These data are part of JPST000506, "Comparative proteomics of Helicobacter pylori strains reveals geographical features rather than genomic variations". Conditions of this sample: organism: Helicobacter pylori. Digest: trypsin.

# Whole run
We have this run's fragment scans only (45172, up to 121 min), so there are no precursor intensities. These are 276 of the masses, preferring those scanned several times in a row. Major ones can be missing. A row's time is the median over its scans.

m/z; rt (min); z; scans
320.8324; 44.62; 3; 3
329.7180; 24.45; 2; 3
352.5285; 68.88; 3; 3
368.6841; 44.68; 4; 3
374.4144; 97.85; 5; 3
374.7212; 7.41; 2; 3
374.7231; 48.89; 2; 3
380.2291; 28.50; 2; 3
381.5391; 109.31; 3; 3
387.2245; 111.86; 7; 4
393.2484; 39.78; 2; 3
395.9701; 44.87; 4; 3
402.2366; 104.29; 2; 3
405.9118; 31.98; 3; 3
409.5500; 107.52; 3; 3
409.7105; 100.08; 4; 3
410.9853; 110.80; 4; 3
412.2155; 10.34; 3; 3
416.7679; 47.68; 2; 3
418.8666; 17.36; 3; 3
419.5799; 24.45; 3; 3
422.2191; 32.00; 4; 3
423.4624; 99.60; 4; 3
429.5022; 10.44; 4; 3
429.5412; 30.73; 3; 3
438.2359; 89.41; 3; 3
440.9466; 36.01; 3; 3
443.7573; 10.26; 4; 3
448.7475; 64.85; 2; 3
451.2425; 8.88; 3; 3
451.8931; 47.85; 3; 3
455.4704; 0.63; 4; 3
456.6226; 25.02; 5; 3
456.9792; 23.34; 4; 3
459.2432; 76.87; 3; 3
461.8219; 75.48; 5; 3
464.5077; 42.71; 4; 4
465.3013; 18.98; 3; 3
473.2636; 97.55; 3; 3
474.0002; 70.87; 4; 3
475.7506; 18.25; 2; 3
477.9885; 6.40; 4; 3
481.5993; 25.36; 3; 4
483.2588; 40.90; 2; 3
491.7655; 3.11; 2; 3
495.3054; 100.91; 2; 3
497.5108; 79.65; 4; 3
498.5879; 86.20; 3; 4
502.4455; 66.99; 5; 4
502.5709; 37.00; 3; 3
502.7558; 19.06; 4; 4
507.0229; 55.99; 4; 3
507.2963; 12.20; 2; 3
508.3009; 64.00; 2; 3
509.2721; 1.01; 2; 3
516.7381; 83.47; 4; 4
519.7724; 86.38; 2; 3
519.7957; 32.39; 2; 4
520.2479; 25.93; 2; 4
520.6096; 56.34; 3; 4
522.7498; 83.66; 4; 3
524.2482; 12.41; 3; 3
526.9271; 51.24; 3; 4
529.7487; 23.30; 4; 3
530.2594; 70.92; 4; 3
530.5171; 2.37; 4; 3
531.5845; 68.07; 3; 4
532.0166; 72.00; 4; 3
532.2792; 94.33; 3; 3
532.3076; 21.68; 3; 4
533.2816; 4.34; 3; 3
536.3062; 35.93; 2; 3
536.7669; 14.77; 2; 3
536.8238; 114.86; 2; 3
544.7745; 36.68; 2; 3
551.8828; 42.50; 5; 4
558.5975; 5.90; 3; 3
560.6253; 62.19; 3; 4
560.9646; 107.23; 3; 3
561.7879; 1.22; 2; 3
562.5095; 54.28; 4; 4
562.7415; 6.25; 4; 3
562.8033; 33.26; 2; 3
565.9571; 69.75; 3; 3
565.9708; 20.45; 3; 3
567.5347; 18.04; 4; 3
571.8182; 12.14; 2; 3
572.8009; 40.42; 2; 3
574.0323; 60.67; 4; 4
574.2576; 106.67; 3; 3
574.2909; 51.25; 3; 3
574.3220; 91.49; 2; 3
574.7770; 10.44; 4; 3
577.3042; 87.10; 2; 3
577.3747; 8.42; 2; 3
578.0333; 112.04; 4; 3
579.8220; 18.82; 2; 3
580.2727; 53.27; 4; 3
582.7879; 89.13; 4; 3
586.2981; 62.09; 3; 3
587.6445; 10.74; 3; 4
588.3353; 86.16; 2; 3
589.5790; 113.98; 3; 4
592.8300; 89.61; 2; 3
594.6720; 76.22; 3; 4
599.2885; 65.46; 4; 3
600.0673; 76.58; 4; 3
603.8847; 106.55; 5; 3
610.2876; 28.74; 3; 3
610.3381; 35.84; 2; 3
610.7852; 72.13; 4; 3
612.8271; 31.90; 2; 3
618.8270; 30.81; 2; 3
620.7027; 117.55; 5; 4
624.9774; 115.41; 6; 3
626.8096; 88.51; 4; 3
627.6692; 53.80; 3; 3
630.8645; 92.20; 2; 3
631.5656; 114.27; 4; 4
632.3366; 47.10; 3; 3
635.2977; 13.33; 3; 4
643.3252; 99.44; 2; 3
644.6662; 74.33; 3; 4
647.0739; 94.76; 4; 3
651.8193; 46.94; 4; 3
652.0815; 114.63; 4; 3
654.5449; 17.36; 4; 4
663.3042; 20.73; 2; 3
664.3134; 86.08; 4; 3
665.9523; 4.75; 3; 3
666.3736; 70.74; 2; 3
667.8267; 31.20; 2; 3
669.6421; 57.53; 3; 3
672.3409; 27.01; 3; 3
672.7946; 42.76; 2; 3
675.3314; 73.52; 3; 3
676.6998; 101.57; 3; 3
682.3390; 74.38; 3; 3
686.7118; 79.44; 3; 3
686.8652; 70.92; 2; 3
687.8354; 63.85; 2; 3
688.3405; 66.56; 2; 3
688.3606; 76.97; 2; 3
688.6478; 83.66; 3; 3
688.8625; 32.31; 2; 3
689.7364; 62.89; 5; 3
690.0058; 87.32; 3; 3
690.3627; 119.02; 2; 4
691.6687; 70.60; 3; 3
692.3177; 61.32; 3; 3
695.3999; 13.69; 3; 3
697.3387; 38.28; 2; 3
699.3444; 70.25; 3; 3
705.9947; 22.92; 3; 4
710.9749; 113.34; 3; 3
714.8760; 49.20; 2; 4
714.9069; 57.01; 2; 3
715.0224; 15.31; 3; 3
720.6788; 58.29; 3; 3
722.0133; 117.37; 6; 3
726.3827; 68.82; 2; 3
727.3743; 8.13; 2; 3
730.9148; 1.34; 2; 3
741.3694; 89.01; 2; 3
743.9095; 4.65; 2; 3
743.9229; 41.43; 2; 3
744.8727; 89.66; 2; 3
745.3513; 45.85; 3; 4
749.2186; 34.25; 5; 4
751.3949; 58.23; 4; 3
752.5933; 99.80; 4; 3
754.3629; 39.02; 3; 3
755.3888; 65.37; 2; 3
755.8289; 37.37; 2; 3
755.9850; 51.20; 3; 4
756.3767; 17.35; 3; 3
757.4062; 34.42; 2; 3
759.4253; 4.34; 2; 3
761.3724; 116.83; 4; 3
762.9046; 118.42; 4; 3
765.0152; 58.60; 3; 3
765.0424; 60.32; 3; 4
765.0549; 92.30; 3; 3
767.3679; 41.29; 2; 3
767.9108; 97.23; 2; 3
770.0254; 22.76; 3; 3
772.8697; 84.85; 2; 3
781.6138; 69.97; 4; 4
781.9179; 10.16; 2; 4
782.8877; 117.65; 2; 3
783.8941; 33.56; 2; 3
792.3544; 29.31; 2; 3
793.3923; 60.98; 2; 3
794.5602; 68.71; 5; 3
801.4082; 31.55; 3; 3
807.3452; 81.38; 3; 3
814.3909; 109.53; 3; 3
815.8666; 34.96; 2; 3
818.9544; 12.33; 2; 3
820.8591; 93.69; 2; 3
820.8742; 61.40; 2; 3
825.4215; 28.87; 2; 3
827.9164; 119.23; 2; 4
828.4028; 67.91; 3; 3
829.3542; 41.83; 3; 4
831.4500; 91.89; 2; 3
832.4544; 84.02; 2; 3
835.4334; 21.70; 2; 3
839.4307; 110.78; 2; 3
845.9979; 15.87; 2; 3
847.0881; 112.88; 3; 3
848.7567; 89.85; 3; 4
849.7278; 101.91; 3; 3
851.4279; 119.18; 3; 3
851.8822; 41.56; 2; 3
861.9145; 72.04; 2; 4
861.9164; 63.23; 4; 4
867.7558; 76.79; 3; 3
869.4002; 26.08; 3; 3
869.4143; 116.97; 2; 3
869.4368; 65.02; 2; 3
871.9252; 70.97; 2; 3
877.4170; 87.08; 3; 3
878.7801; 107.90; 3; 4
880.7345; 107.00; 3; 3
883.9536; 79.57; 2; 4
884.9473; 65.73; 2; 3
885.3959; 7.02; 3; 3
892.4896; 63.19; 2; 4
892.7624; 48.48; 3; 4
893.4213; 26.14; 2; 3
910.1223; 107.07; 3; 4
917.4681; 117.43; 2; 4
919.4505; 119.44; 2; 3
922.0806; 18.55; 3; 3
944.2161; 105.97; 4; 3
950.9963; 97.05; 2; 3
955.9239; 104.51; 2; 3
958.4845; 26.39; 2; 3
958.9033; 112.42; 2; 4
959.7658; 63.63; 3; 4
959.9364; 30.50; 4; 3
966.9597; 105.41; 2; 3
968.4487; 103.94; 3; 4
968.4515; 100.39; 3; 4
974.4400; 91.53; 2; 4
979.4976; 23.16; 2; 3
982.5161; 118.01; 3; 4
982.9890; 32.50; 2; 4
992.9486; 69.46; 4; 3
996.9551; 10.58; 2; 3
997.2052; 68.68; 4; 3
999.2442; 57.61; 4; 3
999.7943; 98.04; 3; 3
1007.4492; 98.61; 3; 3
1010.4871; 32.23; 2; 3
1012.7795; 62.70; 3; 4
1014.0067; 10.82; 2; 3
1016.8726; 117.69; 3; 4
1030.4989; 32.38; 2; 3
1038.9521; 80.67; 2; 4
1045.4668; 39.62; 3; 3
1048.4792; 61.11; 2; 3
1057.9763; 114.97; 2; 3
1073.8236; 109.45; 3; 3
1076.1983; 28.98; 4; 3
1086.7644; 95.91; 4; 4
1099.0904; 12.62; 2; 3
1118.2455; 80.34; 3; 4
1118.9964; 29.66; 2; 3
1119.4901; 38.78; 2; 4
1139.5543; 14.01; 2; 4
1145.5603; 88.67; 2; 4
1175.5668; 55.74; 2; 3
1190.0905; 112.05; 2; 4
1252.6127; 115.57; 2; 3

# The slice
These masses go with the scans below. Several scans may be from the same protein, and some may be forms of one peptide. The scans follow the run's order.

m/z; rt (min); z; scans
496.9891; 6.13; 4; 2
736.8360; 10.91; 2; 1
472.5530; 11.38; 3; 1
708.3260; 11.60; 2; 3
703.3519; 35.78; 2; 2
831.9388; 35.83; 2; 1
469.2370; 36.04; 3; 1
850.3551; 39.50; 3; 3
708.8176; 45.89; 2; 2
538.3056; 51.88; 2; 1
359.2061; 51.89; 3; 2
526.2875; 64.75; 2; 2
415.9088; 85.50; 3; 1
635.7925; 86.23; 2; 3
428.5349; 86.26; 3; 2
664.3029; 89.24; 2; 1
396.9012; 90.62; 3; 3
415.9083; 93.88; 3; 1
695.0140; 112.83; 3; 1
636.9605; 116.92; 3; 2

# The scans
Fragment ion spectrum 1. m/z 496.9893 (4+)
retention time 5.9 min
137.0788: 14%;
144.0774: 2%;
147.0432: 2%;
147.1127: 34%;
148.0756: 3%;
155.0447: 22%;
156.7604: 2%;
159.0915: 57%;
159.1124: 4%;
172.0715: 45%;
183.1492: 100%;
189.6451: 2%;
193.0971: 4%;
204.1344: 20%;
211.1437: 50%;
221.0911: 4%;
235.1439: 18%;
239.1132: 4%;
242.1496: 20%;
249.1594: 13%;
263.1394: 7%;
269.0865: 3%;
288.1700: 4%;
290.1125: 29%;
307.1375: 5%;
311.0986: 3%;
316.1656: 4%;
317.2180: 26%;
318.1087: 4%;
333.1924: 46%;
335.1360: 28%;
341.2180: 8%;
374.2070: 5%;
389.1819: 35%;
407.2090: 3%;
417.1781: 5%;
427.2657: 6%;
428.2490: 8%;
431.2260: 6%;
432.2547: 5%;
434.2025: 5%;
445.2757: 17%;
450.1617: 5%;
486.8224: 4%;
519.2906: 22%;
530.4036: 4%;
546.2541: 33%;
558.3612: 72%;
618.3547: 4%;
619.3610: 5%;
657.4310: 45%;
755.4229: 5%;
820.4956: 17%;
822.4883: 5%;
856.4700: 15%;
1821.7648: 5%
Suggested sequence: PLYGDNGSGMHTHVSVWK
Confidence: 99%
Peak identities: {"internal NG-CO": 144.0774, "y1+": 147.1127, "imm(W)": 159.0915, "internal NG": 172.0715, "a2+": 183.1492, "internal YG-CO": 193.0971, "b2+": 211.1437, "internal YG": 221.0911, "internal HT": 239.1132, "y2-NH3+": 316.1656, "y2+": 333.1924, "b3+": 374.2070, "b4+": 431.2260, "y3+": 432.2547, "internal YGDN": 450.1617, "y4+": 519.2906, "b5+": 546.2541, "y5+": 618.3547, "y6+": 755.4229, "y7+": 856.4700}

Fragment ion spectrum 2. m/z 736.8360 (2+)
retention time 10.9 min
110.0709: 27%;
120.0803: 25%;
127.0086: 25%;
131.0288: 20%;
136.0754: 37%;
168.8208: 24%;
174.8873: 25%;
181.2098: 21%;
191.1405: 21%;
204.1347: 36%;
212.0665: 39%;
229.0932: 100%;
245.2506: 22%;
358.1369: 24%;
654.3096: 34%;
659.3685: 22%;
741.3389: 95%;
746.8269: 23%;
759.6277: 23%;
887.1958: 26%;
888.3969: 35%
Suggested sequence: NNENLFSGETYK[Carbamidomethyl]
Confidence: 25%
Lower-ranked matches: NNENLFSGE[Carbamidomethyl]TYK (confidence 15%)
The fragments leave the site open.
Peak identities (first sequence): {"imm(F)": 120.0803, "imm(Y)": 136.0754, "y1+": 204.1347, "b2-NH3+": 212.0665, "b2+": 229.0932, "b3+": 358.1369, "y5+": 654.3096, "y6+": 741.3389, "y7+": 888.3969}

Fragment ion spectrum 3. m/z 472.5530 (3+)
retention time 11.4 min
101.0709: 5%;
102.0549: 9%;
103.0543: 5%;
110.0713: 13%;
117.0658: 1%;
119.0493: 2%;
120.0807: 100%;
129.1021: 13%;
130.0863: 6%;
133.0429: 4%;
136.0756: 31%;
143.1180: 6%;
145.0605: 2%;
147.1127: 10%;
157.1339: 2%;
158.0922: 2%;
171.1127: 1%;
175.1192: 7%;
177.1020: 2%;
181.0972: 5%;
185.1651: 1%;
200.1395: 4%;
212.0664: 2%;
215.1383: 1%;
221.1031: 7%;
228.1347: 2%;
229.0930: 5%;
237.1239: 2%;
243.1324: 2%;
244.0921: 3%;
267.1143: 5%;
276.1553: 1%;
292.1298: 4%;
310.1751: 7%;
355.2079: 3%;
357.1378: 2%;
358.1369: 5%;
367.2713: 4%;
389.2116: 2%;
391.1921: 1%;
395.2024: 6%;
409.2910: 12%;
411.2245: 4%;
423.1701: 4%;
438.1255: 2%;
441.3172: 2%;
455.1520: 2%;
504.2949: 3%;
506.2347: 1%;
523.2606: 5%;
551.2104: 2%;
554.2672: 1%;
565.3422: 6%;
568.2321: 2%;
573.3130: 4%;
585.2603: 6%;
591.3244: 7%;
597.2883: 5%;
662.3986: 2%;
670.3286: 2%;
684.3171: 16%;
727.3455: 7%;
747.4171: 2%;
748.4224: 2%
Suggested sequence: NNENLFSGETYK
Confidence: 99%
Peak identities: {"imm(E)": 102.0549, "internal SG-CO": 117.0658, "imm(F)": 120.0807, "y1-H2O+": 129.1021, "y1-NH3+": 130.0863, "imm(Y)": 136.0756, "internal SG": 145.0605, "y1+": 147.1127, "internal NL-CO": 200.1395, "b2-NH3+": 212.0664, "internal NL": 228.1347, "b2+": 229.0930, "internal NE": 244.0921, "internal FSG": 292.1298, "y2+": 310.1751, "b3+": 358.1369, "y3+": 411.2245, "b4-NH3+": 455.1520, "b5-NH3+": 568.2321, "b5+": 585.2603, "y5+": 597.2883, "y6+": 684.3171}

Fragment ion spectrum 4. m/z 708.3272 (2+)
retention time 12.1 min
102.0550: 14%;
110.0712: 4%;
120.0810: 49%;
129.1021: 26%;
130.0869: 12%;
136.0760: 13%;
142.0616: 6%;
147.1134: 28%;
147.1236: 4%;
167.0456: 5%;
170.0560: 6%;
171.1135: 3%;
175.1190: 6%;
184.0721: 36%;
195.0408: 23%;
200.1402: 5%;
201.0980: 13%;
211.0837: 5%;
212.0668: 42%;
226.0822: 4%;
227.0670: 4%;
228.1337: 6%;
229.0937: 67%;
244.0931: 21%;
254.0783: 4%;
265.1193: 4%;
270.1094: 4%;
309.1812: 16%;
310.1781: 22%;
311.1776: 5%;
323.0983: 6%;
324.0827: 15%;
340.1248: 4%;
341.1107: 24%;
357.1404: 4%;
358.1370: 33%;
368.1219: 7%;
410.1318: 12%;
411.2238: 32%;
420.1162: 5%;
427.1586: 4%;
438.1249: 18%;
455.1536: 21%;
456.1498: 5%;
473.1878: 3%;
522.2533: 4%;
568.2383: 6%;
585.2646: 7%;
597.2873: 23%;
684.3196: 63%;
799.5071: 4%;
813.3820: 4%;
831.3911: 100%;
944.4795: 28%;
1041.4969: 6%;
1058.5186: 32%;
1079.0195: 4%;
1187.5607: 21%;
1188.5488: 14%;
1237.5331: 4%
Same neutral mass as scan 3, at another charge. Shared peaks include that scan's b2+, b3+, b5+, y1+, y2+, y3+, y5+ and y6+.
Suggested sequence: NNENLFSGETYK
Confidence: 99%
Peak identities: {"imm(E)": 102.0550, "imm(F)": 120.0810, "y1-H2O+": 129.1021, "y1-NH3+": 130.0869, "imm(Y)": 136.0760, "y1+": 147.1134, "internal NL-CO": 200.1402, "a2+": 201.0980, "b2-H2O+": 211.0837, "b2-NH3+": 212.0668, "internal NE-H2O": 226.0822, "internal NL": 228.1337, "b2+": 229.0937, "internal NE": 244.0931, "internal TY": 265.1193, "y2+": 310.1781, "b3-H2O+": 340.1248, "b3-NH3+": 341.1107, "b3+": 358.1370, "y3+": 411.2238, "b4-NH3+": 455.1536, "y4-H2O+": 522.2533, "b5-NH3+": 568.2383, "b5+": 585.2646, "y5+": 597.2873, "y6+": 684.3196, "y7-H2O+": 813.3820, "y7+": 831.3911, "y8+": 944.4795, "y9-NH3+": 1041.4969, "y9+": 1058.5186, "y10+": 1187.5607}

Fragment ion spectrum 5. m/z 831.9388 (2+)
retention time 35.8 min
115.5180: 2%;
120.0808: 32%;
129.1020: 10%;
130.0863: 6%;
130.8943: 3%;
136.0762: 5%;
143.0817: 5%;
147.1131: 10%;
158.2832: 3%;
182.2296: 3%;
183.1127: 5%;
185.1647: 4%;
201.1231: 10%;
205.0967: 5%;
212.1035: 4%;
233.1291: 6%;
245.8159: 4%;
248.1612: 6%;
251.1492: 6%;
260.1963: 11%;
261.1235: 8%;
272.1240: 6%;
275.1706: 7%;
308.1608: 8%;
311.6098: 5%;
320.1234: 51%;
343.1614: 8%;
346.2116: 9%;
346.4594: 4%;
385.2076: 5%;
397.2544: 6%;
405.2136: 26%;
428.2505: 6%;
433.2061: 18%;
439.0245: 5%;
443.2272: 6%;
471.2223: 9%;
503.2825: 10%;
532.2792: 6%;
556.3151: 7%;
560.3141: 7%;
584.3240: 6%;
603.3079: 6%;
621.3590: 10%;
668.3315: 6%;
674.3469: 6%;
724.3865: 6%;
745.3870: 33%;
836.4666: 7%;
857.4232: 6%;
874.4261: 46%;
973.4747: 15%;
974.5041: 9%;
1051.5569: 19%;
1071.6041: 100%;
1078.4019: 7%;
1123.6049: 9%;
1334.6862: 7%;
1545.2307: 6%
Suggested sequence: FGDLVESADNVQKLK
Confidence: 85%
Peak identities: {"imm(F)": 120.0808, "y1-H2O+": 129.1020, "y1-NH3+": 130.0863, "y1+": 147.1131, "b2+": 205.0967, "y2+": 260.1963, "b3+": 320.1234, "internal GDLV": 385.2076, "a4+": 405.2136, "b4+": 433.2061, "b5+": 532.2792}

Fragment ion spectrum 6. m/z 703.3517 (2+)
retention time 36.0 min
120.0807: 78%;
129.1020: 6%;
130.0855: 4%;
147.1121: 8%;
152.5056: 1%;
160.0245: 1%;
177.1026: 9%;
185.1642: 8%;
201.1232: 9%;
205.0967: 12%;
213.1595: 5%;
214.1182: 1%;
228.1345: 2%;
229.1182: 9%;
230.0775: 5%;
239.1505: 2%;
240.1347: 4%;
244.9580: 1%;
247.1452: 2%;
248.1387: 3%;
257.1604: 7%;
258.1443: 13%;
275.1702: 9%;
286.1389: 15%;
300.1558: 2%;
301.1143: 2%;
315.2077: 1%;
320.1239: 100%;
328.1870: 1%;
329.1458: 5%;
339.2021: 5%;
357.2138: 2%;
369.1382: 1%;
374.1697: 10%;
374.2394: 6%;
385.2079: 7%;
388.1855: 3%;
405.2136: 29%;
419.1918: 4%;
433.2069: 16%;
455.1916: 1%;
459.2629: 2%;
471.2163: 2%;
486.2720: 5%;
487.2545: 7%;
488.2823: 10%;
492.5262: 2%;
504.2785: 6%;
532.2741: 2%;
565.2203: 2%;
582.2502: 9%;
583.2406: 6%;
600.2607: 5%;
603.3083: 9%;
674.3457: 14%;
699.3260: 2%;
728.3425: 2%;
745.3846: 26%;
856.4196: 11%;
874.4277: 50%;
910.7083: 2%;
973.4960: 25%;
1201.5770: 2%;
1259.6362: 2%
Suggested sequence: FGDLVEAADNVQK
Confidence: 99%
Peak identities: {"imm(F)": 120.0807, "y1-H2O+": 129.1020, "y1-NH3+": 130.0855, "y1+": 147.1121, "a2+": 177.1026, "internal LV-CO": 185.1642, "internal DL-CO": 201.1232, "b2+": 205.0967, "internal LV": 213.1595, "internal NV": 214.1182, "internal VQ": 228.1345, "internal DL": 229.1182, "internal DN": 230.0775, "y2-H2O+": 257.1604, "y2-NH3+": 258.1443, "y2+": 275.1702, "internal GDL": 286.1389, "internal VEA": 300.1558, "internal ADN": 301.1143, "b3+": 320.1239, "internal DLV": 328.1870, "internal DNV": 329.1458, "y3-NH3+": 357.2138, "y3+": 374.2394, "internal GDLV": 385.2079, "a4+": 405.2136, "b4+": 433.2069, "y9++": 487.2545, "y4+": 488.2823, "a5+": 504.2785, "b5+": 532.2741, "y5+": 603.3083, "y6+": 674.3457, "y7+": 745.3846, "y8-H2O+": 856.4196, "y8+": 874.4277, "y9+": 973.4960}

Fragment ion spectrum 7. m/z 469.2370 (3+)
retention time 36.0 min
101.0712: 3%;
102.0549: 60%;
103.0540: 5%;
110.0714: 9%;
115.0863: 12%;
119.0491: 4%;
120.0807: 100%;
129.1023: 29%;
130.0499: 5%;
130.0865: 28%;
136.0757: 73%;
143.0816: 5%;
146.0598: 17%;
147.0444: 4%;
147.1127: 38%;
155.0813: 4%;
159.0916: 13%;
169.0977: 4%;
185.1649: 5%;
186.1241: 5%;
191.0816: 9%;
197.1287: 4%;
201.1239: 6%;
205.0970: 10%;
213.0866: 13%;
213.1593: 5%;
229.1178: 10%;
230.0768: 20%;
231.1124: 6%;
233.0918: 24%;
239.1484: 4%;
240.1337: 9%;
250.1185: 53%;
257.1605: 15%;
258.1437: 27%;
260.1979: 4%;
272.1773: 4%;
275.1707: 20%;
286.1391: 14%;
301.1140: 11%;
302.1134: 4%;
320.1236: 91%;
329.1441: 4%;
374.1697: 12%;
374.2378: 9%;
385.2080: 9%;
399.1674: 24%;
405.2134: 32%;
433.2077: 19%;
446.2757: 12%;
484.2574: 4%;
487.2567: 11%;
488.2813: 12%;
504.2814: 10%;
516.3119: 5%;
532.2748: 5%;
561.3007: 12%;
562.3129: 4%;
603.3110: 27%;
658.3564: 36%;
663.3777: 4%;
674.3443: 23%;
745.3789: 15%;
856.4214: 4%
Same neutral mass as scan 6, in a different charge state and at about the same time. Shared peaks include that scan's b5+, y1+, y2+, y3+, y4+, y5+, y6+ and y7+.
Suggested sequence: FGDLVEAADNVQK
Confidence: 99%
Peak identities: {"imm(Q)": 101.0712, "imm(E)": 102.0549, "internal AA-CO": 115.0863, "imm(F)": 120.0807, "y1-H2O+": 129.1023, "y1-NH3+": 130.0865, "internal AA": 143.0816, "y1+": 147.1127, "internal LV-CO": 185.1649, "internal DL-CO": 201.1239, "b2+": 205.0970, "internal LV": 213.1593, "internal DL": 229.1178, "internal DN": 230.0768, "y2-H2O+": 257.1605, "y2-NH3+": 258.1437, "y2+": 275.1707, "internal GDL": 286.1391, "internal ADN": 301.1140, "b3-H2O+": 302.1134, "b3+": 320.1236, "internal DNV": 329.1441, "y3+": 374.2378, "internal GDLV": 385.2080, "a4+": 405.2134, "b4+": 433.2077, "y4+": 488.2813, "a5+": 504.2814, "b5+": 532.2748, "y5+": 603.3110, "y6+": 674.3443, "y7+": 745.3789, "y8-H2O+": 856.4214}

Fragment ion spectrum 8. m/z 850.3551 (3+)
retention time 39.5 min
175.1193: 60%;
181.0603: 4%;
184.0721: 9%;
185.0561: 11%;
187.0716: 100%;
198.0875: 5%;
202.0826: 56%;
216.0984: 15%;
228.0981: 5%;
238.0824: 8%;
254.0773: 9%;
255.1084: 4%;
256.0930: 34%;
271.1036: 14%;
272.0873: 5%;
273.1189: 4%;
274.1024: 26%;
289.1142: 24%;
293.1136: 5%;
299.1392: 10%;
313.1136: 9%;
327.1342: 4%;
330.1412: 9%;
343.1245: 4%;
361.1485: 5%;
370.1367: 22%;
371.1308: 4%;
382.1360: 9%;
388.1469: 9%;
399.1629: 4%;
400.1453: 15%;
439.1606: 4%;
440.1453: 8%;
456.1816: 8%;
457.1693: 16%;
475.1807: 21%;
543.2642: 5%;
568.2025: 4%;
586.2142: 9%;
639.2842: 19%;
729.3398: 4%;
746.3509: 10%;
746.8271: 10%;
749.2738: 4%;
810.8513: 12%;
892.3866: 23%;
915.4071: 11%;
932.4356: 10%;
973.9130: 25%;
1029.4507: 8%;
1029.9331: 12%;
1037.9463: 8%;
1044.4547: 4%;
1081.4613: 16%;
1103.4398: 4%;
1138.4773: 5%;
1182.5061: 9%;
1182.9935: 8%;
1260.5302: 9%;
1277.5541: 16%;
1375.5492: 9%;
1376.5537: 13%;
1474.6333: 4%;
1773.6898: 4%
Suggested sequence: DASNSQYYEVDSEEGEWNRDR
Confidence: 99%
Peak identities: {"y1+": 175.1193, "internal SN-H2O": 184.0721, "b2+": 187.0716, "internal SQ-H2O": 198.0875, "internal SN": 202.0826, "internal SQ": 216.0984, "b3-H2O+": 256.0930, "internal SNS-H2O": 271.1036, "y2-NH3+": 273.1189, "b3+": 274.1024, "internal SNS": 289.1142, "internal YE": 293.1136, "internal YY-CO": 299.1392, "internal YY": 327.1342, "internal NSQ": 330.1412, "b4-H2O+": 370.1367, "b4+": 388.1469, "b5-H2O+": 457.1693, "b5+": 475.1807, "y4-NH3+": 543.2642, "b6-NH3+": 586.2142, "y10++": 639.2842, "y5-NH3+": 729.3398, "b7-NH3+": 749.2738, "y13++": 810.8513, "y14++": 892.3866, "y7-NH3+": 915.4071, "y7+": 932.4356, "y15++": 973.9130, "y16++": 1037.9463, "y8-NH3+": 1044.4547, "y17++": 1081.4613, "y18++": 1138.4773, "y10-NH3+": 1260.5302, "y10+": 1277.5541, "y11-NH3+": 1375.5492, "y11-NH3+ isotope": 1376.5537, "y12-NH3+": 1474.6333}

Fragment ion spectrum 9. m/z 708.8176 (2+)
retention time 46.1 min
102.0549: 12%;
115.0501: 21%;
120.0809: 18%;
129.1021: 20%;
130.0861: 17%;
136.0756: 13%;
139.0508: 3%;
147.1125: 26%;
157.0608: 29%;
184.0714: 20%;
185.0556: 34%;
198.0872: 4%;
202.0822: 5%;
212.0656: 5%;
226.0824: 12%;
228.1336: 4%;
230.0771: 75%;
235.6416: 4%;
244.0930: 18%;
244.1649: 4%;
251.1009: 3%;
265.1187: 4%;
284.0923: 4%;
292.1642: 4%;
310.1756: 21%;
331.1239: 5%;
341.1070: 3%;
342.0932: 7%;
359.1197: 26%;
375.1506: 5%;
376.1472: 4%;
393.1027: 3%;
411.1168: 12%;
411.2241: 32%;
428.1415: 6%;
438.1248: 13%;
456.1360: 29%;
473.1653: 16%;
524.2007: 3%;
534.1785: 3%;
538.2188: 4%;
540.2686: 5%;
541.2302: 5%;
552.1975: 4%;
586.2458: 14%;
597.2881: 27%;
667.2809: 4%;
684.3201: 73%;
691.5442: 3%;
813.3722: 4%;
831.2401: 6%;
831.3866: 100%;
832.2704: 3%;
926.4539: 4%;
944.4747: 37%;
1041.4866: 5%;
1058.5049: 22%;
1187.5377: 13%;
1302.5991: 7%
Against scan 4, the neutral mass is about 0.98 Da heavier. Recurring here: scan 4's y1+, y2+, y3+, y5+, y6+, y7+, y8+ and y9+. Moved by the same mass: that scan's b2+ to 230.0771, b3+ to 359.1197, b5+ to 586.2458.
Suggested sequence: NN[Deamidated]ENLFSGETYK
Confidence: 60%
Lower-ranked matches: N[Deamidated]NENLFSGETYK (confidence 35%)
The fragments leave the site open.
Peak identities (first sequence): {"imm(E)": 102.0549, "imm(F)": 120.0809, "y1-H2O+": 129.1021, "y1-NH3+": 130.0861, "imm(Y)": 136.0756, "y1+": 147.1125, "a2+": 202.0822, "b2-H2O+": 212.0656, "internal EN-H2O": 226.0824, "internal NL": 228.1336, "b2+": 230.0771, "internal EN": 244.0930, "internal TY": 265.1187, "y2-H2O+": 292.1642, "y2+": 310.1756, "a3+": 331.1239, "b3-H2O+": 341.1070, "b3-NH3+": 342.0932, "b3+": 359.1197, "internal SGET": 375.1506, "y3+": 411.2241, "b4-NH3+": 456.1360, "b4+": 473.1653, "y4+": 540.2686, "b5+": 586.2458, "y5+": 597.2881, "y6+": 684.3201, "y7-H2O+": 813.3722, "y7+": 831.3866, "y8-H2O+": 926.4539, "y8+": 944.4747, "y9-NH3+": 1041.4866, "y9+": 1058.5049, "y11+": 1302.5991}

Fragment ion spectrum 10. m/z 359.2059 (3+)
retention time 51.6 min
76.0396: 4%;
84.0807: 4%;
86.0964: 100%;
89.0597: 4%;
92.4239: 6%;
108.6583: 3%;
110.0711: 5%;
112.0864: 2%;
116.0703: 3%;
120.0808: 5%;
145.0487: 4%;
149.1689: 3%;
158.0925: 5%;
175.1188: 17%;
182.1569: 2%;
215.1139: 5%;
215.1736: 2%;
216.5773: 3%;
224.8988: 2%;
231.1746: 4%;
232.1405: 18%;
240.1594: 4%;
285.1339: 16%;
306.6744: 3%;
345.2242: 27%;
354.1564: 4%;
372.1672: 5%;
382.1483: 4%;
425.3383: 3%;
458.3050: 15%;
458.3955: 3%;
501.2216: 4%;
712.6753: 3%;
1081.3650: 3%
Suggested sequence: FHSFVILGR
Confidence: 99%
Peak identities: {"imm(L/I)": 86.0964, "imm(H)": 110.0711, "imm(R-NH3)": 112.0864, "imm(F)": 120.0808, "y1-NH3+": 158.0925, "y1+": 175.1188, "y2-NH3+": 215.1139, "y2+": 232.1405, "b2+": 285.1339, "y3+": 345.2242, "b3-H2O+": 354.1564, "b3+": 372.1672, "y4+": 458.3050, "b4-H2O+": 501.2216}

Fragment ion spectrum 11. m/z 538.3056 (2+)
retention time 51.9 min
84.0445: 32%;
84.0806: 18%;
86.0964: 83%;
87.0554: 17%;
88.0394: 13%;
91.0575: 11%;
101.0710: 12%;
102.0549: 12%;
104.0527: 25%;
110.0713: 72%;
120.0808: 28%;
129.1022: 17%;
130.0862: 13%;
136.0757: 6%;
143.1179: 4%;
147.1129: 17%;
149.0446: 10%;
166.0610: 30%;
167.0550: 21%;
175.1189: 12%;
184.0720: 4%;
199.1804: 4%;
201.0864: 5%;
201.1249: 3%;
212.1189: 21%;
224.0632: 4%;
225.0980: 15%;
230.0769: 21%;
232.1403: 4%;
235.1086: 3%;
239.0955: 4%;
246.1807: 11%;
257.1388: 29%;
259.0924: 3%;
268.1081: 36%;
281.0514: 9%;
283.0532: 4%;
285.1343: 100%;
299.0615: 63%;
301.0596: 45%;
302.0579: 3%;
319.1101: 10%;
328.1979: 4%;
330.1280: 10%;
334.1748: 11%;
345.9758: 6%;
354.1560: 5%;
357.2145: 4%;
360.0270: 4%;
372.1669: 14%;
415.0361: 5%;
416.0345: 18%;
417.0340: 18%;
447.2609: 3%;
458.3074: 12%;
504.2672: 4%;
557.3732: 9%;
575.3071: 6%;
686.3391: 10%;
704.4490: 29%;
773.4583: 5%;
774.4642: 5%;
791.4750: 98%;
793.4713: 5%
Same neutral mass as scan 10, in a different charge state and at about the same time. The peaks in common include that scan's b2+, b3+, y1+, y2+ and y4+.
Suggested sequence: FHSFVILGR
Confidence: 99%
Peak identities: {"imm(L/I)": 86.0964, "imm(H)": 110.0713, "imm(F)": 120.0808, "y1+": 175.1189, "internal HS": 225.0980, "y2+": 232.1403, "internal SF": 235.1086, "a2+": 257.1388, "b2+": 285.1343, "y3-NH3+": 328.1979, "internal SFV": 334.1748, "b3-H2O+": 354.1560, "b3+": 372.1669, "internal SFVI": 447.2609, "y4+": 458.3074, "y5+": 557.3732, "y6+": 704.4490, "y7-H2O+": 773.4583, "y7-H2O+ isotope": 774.4642, "y7+": 791.4750}

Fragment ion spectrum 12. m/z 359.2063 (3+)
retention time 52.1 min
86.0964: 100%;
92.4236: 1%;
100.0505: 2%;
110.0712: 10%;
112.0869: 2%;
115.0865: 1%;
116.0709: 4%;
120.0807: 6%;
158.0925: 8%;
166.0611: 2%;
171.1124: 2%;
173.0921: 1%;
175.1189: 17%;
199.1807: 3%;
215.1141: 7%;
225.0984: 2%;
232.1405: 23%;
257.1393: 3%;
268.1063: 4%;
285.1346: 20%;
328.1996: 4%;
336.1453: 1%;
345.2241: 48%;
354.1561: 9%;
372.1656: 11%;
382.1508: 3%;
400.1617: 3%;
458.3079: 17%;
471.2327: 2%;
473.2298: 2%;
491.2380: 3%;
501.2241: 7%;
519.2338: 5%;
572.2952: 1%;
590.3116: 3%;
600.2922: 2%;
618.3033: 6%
Same neutral mass as scan 11, at another charge and at about the same time. Shared peaks include scan 11's b2+, b3+, y1+, y2+ and y4+.
Suggested sequence: FHSFVILGR
Confidence: 99%
Peak identities: {"imm(L/I)": 86.0964, "imm(H)": 110.0712, "imm(R-NH3)": 112.0869, "imm(F)": 120.0807, "y1-NH3+": 158.0925, "internal LG": 171.1124, "y1+": 175.1189, "y2-NH3+": 215.1141, "internal HS": 225.0984, "y2+": 232.1405, "a2+": 257.1393, "b2+": 285.1346, "y3-NH3+": 328.1996, "y3+": 345.2241, "b3-H2O+": 354.1561, "b3+": 372.1656, "y4+": 458.3079, "internal HSFV": 471.2327, "a4+": 491.2380, "b4-H2O+": 501.2241, "b4+": 519.2338, "a5+": 590.3116, "b5-H2O+": 600.2922, "b5+": 618.3033}

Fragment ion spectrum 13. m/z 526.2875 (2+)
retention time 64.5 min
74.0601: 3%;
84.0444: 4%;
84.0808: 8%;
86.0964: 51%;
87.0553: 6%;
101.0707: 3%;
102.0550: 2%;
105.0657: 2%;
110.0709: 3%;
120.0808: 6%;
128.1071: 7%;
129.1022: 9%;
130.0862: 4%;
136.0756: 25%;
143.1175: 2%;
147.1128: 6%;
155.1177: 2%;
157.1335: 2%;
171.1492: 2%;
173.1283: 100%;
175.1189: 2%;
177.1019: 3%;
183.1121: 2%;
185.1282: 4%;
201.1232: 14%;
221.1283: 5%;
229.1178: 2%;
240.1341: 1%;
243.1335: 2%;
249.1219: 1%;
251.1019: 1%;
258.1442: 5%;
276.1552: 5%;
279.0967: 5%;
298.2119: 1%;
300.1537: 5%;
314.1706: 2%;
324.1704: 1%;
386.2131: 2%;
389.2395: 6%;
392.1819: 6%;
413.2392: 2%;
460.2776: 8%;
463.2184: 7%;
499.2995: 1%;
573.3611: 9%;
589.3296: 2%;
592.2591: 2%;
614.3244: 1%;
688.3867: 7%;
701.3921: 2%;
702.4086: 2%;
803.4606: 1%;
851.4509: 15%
Suggested sequence: SIYDIALEK
Confidence: 99%
Peak identities: {"imm(E-H2O)": 84.0444, "imm(K-NH3)": 84.0808, "imm(L/I)": 86.0964, "imm(E)": 102.0550, "y1-H2O+": 129.1022, "y1-NH3+": 130.0862, "imm(Y)": 136.0756, "y1+": 147.1128, "internal IA-CO": 157.1335, "a2+": 173.1283, "b2-H2O+": 183.1121, "internal IA": 185.1282, "b2+": 201.1232, "internal DI": 229.1178, "internal LE": 243.1335, "internal YD-CO": 251.1019, "y2-H2O+": 258.1442, "y2+": 276.1552, "internal YD": 279.0967, "internal IAL": 298.2119, "internal DIA": 300.1537, "internal ALE": 314.1706, "y3+": 389.2395, "internal IYD": 392.1819, "internal DIAL": 413.2392, "y4+": 460.2776, "internal YDIA": 463.2184, "y5+": 573.3611, "y6+": 688.3867, "y7+": 851.4509}

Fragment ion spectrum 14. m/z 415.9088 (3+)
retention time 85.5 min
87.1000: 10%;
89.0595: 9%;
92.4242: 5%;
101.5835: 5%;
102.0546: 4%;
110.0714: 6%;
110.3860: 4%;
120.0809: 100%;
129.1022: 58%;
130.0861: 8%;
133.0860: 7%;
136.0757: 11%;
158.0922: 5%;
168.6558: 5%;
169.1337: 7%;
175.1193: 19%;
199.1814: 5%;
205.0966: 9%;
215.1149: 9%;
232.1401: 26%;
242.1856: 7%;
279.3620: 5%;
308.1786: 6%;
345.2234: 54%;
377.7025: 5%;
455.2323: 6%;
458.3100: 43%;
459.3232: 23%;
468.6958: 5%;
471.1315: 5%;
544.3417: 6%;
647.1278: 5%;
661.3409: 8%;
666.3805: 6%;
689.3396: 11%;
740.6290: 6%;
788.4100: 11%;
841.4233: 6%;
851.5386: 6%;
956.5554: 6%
Suggested sequence: LFH[Carbamidomethyl]SFVILGR
Confidence: 35%
Lower-ranked matches: [Carbamidomethyl]-LFHSFVILGR (confidence 35%)
The fragments leave the site open.
Peak identities (first sequence): {"imm(H)": 110.0714, "imm(F)": 120.0809, "y1-NH3+": 158.0922, "y1+": 175.1193, "y2-NH3+": 215.1149, "y2+": 232.1401, "y3+": 345.2234, "b3+": 455.2323, "y4+": 458.3100, "a5+": 661.3409, "b5+": 689.3396, "b6+": 788.4100}

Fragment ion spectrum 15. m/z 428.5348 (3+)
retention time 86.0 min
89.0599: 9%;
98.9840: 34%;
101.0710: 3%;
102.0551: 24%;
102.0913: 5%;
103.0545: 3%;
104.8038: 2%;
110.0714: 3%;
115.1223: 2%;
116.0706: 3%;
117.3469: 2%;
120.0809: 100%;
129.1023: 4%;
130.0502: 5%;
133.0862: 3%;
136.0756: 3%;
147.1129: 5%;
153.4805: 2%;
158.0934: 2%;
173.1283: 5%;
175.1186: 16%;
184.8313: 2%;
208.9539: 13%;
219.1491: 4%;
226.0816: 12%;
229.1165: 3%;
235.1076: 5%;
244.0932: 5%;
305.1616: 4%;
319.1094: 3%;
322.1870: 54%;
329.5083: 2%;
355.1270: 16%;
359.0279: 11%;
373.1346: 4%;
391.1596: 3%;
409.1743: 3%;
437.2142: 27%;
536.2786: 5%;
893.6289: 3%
Suggested sequence: ENEVEFVDFR
Confidence: 99%
Peak identities: {"a1+": 102.0551, "imm(F)": 120.0809, "y1-NH3+": 158.0934, "y1+": 175.1186, "b2-H2O+": 226.0816, "internal EV": 229.1165, "b2+": 244.0932, "y2-NH3+": 305.1616, "y2+": 322.1870, "b3-H2O+": 355.1270, "b3+": 373.1346, "y3+": 437.2142, "y4+": 536.2786}

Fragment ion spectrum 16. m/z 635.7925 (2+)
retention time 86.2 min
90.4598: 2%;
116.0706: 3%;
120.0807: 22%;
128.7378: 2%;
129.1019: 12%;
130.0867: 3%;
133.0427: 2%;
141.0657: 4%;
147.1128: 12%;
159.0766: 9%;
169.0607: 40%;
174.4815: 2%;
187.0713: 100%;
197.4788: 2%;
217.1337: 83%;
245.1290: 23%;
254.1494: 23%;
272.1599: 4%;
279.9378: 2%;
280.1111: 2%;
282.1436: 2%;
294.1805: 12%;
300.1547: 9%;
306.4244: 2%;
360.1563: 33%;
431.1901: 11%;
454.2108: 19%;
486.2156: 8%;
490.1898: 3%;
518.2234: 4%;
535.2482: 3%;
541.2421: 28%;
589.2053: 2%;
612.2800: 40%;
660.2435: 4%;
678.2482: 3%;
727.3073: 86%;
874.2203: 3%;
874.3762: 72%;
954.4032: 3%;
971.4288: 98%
Suggested sequence: EGIPFDASC[Carbamidomethyl]FK
Confidence: 99%
Peak identities: {"imm(F)": 120.0807, "y1-H2O+": 129.1019, "y1-NH3+": 130.0867, "imm(C(cam))": 133.0427, "y1+": 147.1128, "a2+": 159.0766, "b2-H2O+": 169.0607, "b2+": 187.0713, "internal PF-CO": 217.1337, "internal PF": 245.1290, "a3+": 272.1599, "b3-H2O+": 282.1436, "y2+": 294.1805, "b3+": 300.1547, "internal PFD": 360.1563, "internal PFDA": 431.1901, "y3+": 454.2108, "y8++": 486.2156, "internal PFDAS": 518.2234, "y4+": 541.2421, "y5+": 612.2800, "y6+": 727.3073, "y7+": 874.3762, "y8-NH3+": 954.4032, "y8+": 971.4288}

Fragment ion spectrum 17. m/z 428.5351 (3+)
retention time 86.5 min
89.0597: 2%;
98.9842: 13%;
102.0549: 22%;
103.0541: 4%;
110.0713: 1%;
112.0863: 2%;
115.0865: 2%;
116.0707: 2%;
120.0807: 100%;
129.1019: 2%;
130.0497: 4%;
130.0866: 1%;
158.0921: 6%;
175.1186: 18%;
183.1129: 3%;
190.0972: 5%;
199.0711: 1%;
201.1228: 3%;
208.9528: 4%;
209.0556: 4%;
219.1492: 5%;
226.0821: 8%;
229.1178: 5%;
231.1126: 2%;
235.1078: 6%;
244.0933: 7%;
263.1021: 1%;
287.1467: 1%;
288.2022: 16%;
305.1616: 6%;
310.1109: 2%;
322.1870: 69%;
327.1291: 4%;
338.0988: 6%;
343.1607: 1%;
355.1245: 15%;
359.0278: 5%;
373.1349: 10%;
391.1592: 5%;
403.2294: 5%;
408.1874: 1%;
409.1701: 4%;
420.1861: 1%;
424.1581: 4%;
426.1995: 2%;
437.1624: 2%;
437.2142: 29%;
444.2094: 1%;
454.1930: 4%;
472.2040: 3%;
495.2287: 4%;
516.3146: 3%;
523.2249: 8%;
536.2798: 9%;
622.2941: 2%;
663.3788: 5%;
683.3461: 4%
Same precursor as scan 15. Recurring here: that scan's b2+, b3+, y1+, y2+, y3+ and y4+.
Suggested sequence: ENEVEFVDFR
Confidence: 99%
Peak identities: {"a1+": 102.0549, "imm(R-NH3)": 112.0863, "imm(F)": 120.0807, "y1-NH3+": 158.0921, "y1+": 175.1186, "internal EV-CO": 201.1228, "b2-H2O+": 226.0821, "internal EV": 229.1178, "internal DF-CO": 235.1078, "b2+": 244.0933, "internal DF": 263.1021, "y2-NH3+": 305.1616, "y2+": 322.1870, "internal NEV": 343.1607, "b3-H2O+": 355.1245, "b3+": 373.1349, "y3-NH3+": 420.1861, "y3+": 437.2142, "a4+": 444.2094, "b4-H2O+": 454.1930, "b4+": 472.2040, "y4+": 536.2798, "y5+": 683.3461}

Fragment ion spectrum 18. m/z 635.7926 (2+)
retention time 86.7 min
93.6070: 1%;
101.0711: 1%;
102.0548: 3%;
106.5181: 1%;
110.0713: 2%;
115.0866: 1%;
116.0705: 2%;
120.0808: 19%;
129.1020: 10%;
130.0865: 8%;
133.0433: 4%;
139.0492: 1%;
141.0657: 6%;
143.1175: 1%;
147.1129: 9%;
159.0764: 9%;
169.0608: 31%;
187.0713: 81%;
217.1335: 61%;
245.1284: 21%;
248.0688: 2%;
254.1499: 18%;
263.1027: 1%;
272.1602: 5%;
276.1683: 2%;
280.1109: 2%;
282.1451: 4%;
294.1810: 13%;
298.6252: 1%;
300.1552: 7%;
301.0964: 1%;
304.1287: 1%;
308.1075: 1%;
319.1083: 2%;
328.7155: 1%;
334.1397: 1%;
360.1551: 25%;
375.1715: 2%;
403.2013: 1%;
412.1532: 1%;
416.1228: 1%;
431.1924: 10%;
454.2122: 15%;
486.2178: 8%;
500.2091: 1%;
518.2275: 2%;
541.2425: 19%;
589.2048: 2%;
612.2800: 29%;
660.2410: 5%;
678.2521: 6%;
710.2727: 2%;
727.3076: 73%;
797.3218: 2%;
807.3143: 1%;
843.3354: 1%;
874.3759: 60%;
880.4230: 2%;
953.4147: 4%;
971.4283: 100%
Same precursor as scan 16. Recurring here: scan 16's y2+, y3+, y4+, y5+, y6+, y7+, y8+ and y8++.
Suggested sequence: EGIPFDASC[Carbamidomethyl]FK
Confidence: 99%
Peak identities: {"a1+": 102.0548, "imm(F)": 120.0808, "y1-H2O+": 129.1020, "y1-NH3+": 130.0865, "imm(C(cam))": 133.0433, "y1+": 147.1129, "a2+": 159.0764, "b2-H2O+": 169.0608, "b2+": 187.0713, "internal PF-CO": 217.1335, "internal PF": 245.1284, "internal SC[Carbamidomethyl]": 248.0688, "internal FD": 263.1027, "a3+": 272.1602, "y2-H2O+": 276.1683, "internal C[Carbamidomethyl]F-CO": 280.1109, "b3-H2O+": 282.1451, "y2+": 294.1810, "b3+": 300.1552, "internal ASC[Carbamidomethyl]-H2O": 301.0964, "internal C[Carbamidomethyl]F": 308.1075, "internal ASC[Carbamidomethyl]": 319.1083, "internal FDA": 334.1397, "internal PFD": 360.1551, "internal PFDA": 431.1924, "y3+": 454.2122, "y8++": 486.2178, "internal PFDAS": 518.2275, "y4+": 541.2425, "y5+": 612.2800, "internal PFDASC[Carbamidomethyl]": 678.2521, "y6+": 727.3076, "y7+": 874.3759, "y8-H2O+": 953.4147, "y8+": 971.4283}

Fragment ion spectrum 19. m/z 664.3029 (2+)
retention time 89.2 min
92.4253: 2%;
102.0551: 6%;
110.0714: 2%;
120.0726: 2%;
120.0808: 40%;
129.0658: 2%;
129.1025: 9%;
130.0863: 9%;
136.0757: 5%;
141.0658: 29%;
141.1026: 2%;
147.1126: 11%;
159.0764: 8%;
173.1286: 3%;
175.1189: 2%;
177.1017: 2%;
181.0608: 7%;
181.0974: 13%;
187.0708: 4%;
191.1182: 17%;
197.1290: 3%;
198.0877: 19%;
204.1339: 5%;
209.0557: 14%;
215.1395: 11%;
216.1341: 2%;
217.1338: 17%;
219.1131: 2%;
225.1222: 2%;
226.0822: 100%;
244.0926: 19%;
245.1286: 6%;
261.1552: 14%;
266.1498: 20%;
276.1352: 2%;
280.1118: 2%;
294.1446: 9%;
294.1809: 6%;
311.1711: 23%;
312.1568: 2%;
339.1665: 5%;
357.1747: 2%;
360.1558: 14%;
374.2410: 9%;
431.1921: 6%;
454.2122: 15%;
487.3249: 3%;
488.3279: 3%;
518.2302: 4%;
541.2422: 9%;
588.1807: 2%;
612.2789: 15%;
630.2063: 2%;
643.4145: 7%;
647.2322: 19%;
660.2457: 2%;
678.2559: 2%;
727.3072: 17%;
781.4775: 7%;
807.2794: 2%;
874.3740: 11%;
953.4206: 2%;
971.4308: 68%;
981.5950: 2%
Compared with scan 18, this peptide measures about 57.02 Da heavier. The peaks in common include scan 18's y1+, y2+, y3+, y4+, y5+, y6+, y7+ and y8+. Shifted by that mass: scan 18's b2+ to 244.0926, b3+ to 357.1747.
Suggested sequence: [Carbamidomethyl]-EGIPFDASC[Carbamidomethyl]FK
Confidence: 55%
Lower-ranked matches: E[Carbamidomethyl]GIPFDASC[Carbamidomethyl]FK (confidence 30%)
The fragments leave the site open.
Peak identities (first sequence): {"imm(E)": 102.0551, "imm(F)": 120.0808, "y1-H2O+": 129.1025, "y1-NH3+": 130.0863, "y1+": 147.1126, "a1+": 159.0764, "b1+": 187.0708, "internal PF-CO": 217.1338, "b2-H2O+": 226.0822, "b2+": 244.0926, "internal PF": 245.1286, "y2+": 294.1809, "b3-H2O+": 339.1665, "b3+": 357.1747, "internal PFD": 360.1558, "internal PFDA": 431.1921, "y3+": 454.2122, "y4+": 541.2422, "y5+": 612.2789, "internal PFDASC[Carbamidomethyl]": 678.2559, "y6+": 727.3072, "y7+": 874.3740, "y8-H2O+": 953.4206, "y8+": 971.4308}

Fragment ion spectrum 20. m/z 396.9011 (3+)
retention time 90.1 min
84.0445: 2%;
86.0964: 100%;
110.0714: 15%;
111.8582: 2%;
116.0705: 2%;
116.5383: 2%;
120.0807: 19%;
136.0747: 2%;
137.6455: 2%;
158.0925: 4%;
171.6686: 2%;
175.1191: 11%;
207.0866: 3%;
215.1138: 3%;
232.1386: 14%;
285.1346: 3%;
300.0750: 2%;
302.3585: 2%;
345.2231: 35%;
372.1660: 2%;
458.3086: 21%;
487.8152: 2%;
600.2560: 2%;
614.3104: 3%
Against scan 12, the neutral mass is about 113.08 Da heavier. The peaks in common include scan 12's y1+, y2+, y3+ and y4+.
Suggested sequence: LFHSFVILGR
Confidence: 90%
Peak identities: {"imm(L/I)": 86.0964, "imm(H)": 110.0714, "imm(F)": 120.0807, "y1-NH3+": 158.0925, "y1+": 175.1191, "y2-NH3+": 215.1138, "y2+": 232.1386, "internal FH": 285.1346, "y3+": 345.2231, "internal FHS": 372.1660, "y4+": 458.3086, "b5-H2O+": 614.3104}

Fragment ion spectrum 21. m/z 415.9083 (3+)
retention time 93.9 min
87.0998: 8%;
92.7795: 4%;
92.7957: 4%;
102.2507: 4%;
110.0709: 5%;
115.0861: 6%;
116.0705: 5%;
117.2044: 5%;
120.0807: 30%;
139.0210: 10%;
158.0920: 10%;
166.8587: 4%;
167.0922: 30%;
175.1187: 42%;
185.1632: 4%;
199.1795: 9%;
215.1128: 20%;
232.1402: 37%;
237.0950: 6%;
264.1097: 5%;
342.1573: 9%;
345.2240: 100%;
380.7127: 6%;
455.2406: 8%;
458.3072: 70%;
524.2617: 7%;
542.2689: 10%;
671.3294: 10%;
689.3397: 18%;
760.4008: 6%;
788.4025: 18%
Against scan 20, this peptide measures about 57.02 Da heavier. The peaks in common include scan 20's y1+, y2+, y3+ and y4+.
Suggested sequence: [Carbamidomethyl]-LFHSFVILGR
Confidence: 70%
Peak identities: {"imm(H)": 110.0709, "imm(F)": 120.0807, "y1-NH3+": 158.0920, "y1+": 175.1187, "y2-NH3+": 215.1128, "y2+": 232.1402, "y3+": 345.2240, "b3+": 455.2406, "y4+": 458.3072, "b4-H2O+": 524.2617, "b4+": 542.2689, "b5-H2O+": 671.3294, "b5+": 689.3397, "b6+": 788.4025}

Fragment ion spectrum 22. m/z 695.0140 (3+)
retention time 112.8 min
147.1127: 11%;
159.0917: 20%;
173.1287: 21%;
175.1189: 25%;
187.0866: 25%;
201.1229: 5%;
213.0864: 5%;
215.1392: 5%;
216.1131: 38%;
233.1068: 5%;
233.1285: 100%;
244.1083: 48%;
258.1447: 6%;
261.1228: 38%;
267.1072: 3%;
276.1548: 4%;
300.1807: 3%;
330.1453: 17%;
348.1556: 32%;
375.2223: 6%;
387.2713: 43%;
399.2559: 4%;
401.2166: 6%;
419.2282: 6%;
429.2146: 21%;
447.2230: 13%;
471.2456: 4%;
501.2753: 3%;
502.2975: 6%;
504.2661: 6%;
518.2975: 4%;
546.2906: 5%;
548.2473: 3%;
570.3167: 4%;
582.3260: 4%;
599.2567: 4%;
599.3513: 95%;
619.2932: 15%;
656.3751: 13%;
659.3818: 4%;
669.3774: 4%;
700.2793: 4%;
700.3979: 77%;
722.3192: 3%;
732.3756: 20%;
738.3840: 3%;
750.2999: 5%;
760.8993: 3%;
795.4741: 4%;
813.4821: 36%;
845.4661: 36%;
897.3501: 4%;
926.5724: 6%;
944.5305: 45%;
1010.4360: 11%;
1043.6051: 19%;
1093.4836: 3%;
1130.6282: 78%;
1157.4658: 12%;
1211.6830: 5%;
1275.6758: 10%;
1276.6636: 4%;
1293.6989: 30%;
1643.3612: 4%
Suggested sequence: GWQGIEHSDM[Oxidation]ILTPDLVR
Confidence: 99%
Peak identities: {"imm(W)": 159.0917, "y1+": 175.1189, "a2+": 216.1131, "b2+": 244.1083, "y5++": 300.1807, "y3+": 387.2713, "y4+": 502.2975, "y5-NH3+": 582.3260, "y5+": 599.3513, "y6+": 700.3979, "y7-H2O+": 795.4741, "y7+": 813.4821, "y8+": 926.5724, "b9+": 1010.4360, "b10+": 1157.4658}

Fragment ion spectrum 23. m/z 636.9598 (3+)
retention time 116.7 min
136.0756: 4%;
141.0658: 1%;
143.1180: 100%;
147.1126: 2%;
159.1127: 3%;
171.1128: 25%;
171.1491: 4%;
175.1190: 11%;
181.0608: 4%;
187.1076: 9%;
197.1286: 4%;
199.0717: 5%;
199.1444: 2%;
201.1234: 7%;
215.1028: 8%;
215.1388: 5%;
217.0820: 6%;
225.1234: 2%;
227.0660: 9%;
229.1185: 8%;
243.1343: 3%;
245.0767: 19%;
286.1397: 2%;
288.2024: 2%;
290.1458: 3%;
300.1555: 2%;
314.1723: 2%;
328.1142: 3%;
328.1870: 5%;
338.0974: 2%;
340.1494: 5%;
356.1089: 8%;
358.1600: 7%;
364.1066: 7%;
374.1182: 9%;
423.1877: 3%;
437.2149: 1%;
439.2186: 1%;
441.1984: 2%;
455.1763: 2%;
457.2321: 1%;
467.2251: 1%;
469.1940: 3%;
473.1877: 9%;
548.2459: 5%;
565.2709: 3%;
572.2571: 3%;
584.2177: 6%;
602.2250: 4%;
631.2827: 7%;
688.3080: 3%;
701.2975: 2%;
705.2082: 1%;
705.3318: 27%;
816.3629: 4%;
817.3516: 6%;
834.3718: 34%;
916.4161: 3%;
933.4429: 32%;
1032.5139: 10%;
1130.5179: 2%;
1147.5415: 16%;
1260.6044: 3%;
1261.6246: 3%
Suggested sequence: QGGYMPVPPTDTMMDIR
Confidence: 60%
Peak identities: {"imm(Y)": 136.0756, "y1+": 175.1190, "y2+": 288.2024, "y7++": 441.1984, "prec-NH3+++": 631.2827}

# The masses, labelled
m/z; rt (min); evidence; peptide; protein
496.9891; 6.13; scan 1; PLYGDNGSGMHTHVSVWK; glnA
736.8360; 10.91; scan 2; NNENLFSGETYK[Carbamidomethyl] (only a guess); glnA, if the peptide is right
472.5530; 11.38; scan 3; NNENLFSGETYK; glnA
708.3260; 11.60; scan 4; NNENLFSGETYK; glnA
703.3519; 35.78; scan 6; FGDLVEAADNVQK; glnA
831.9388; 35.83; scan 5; FGDLVESADNVQKLK; a variant or close relative of glnA
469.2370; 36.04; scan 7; FGDLVEAADNVQK; glnA
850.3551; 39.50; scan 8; DASNSQYYEVDSEEGEWNRDR; glnA
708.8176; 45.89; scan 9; NN[Deamidated]ENLFSGETYK (site uncertain); glnA
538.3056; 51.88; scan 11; FHSFVILGR; aspA
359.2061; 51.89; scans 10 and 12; FHSFVILGR; aspA
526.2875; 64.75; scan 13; SIYDIALEK; aspA
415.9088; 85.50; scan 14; LFH[Carbamidomethyl]SFVILGR (only a guess); aspA, if the peptide is right
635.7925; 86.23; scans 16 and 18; EGIPFDASC[Carbamidomethyl]FK; glnA
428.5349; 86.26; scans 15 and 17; ENEVEFVDFR; glnA
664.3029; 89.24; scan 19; [Carbamidomethyl]-EGIPFDASC[Carbamidomethyl]FK (site uncertain); glnA
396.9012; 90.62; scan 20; LFHSFVILGR; aspA
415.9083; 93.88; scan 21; [Carbamidomethyl]-LFHSFVILGR (uncertain); aspA, if the peptide is right
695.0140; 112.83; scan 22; GWQGIEHSDM[Oxidation]ILTPDLVR; glnA
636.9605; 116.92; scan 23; QGGYMPVPPTDTMMDIR (uncertain); glnA, if the peptide is right

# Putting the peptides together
- Scans 1, 3, 4, 5, 6, 7, 8, 9, 15, 16, 17, 18, 19 and 22: 8 peptides of Glutamine synthetase (glnA, P94845) or of its close relatives. Scans 2 and 23 may belong here too.
- Scans 10, 11, 12, 13 and 20: 3 peptides of Aspartate ammonia-lyase (aspA, P56149). These scans cover residues 367-376 and 432-440 of its 468 residues. Scans 14 and 21 may belong here too.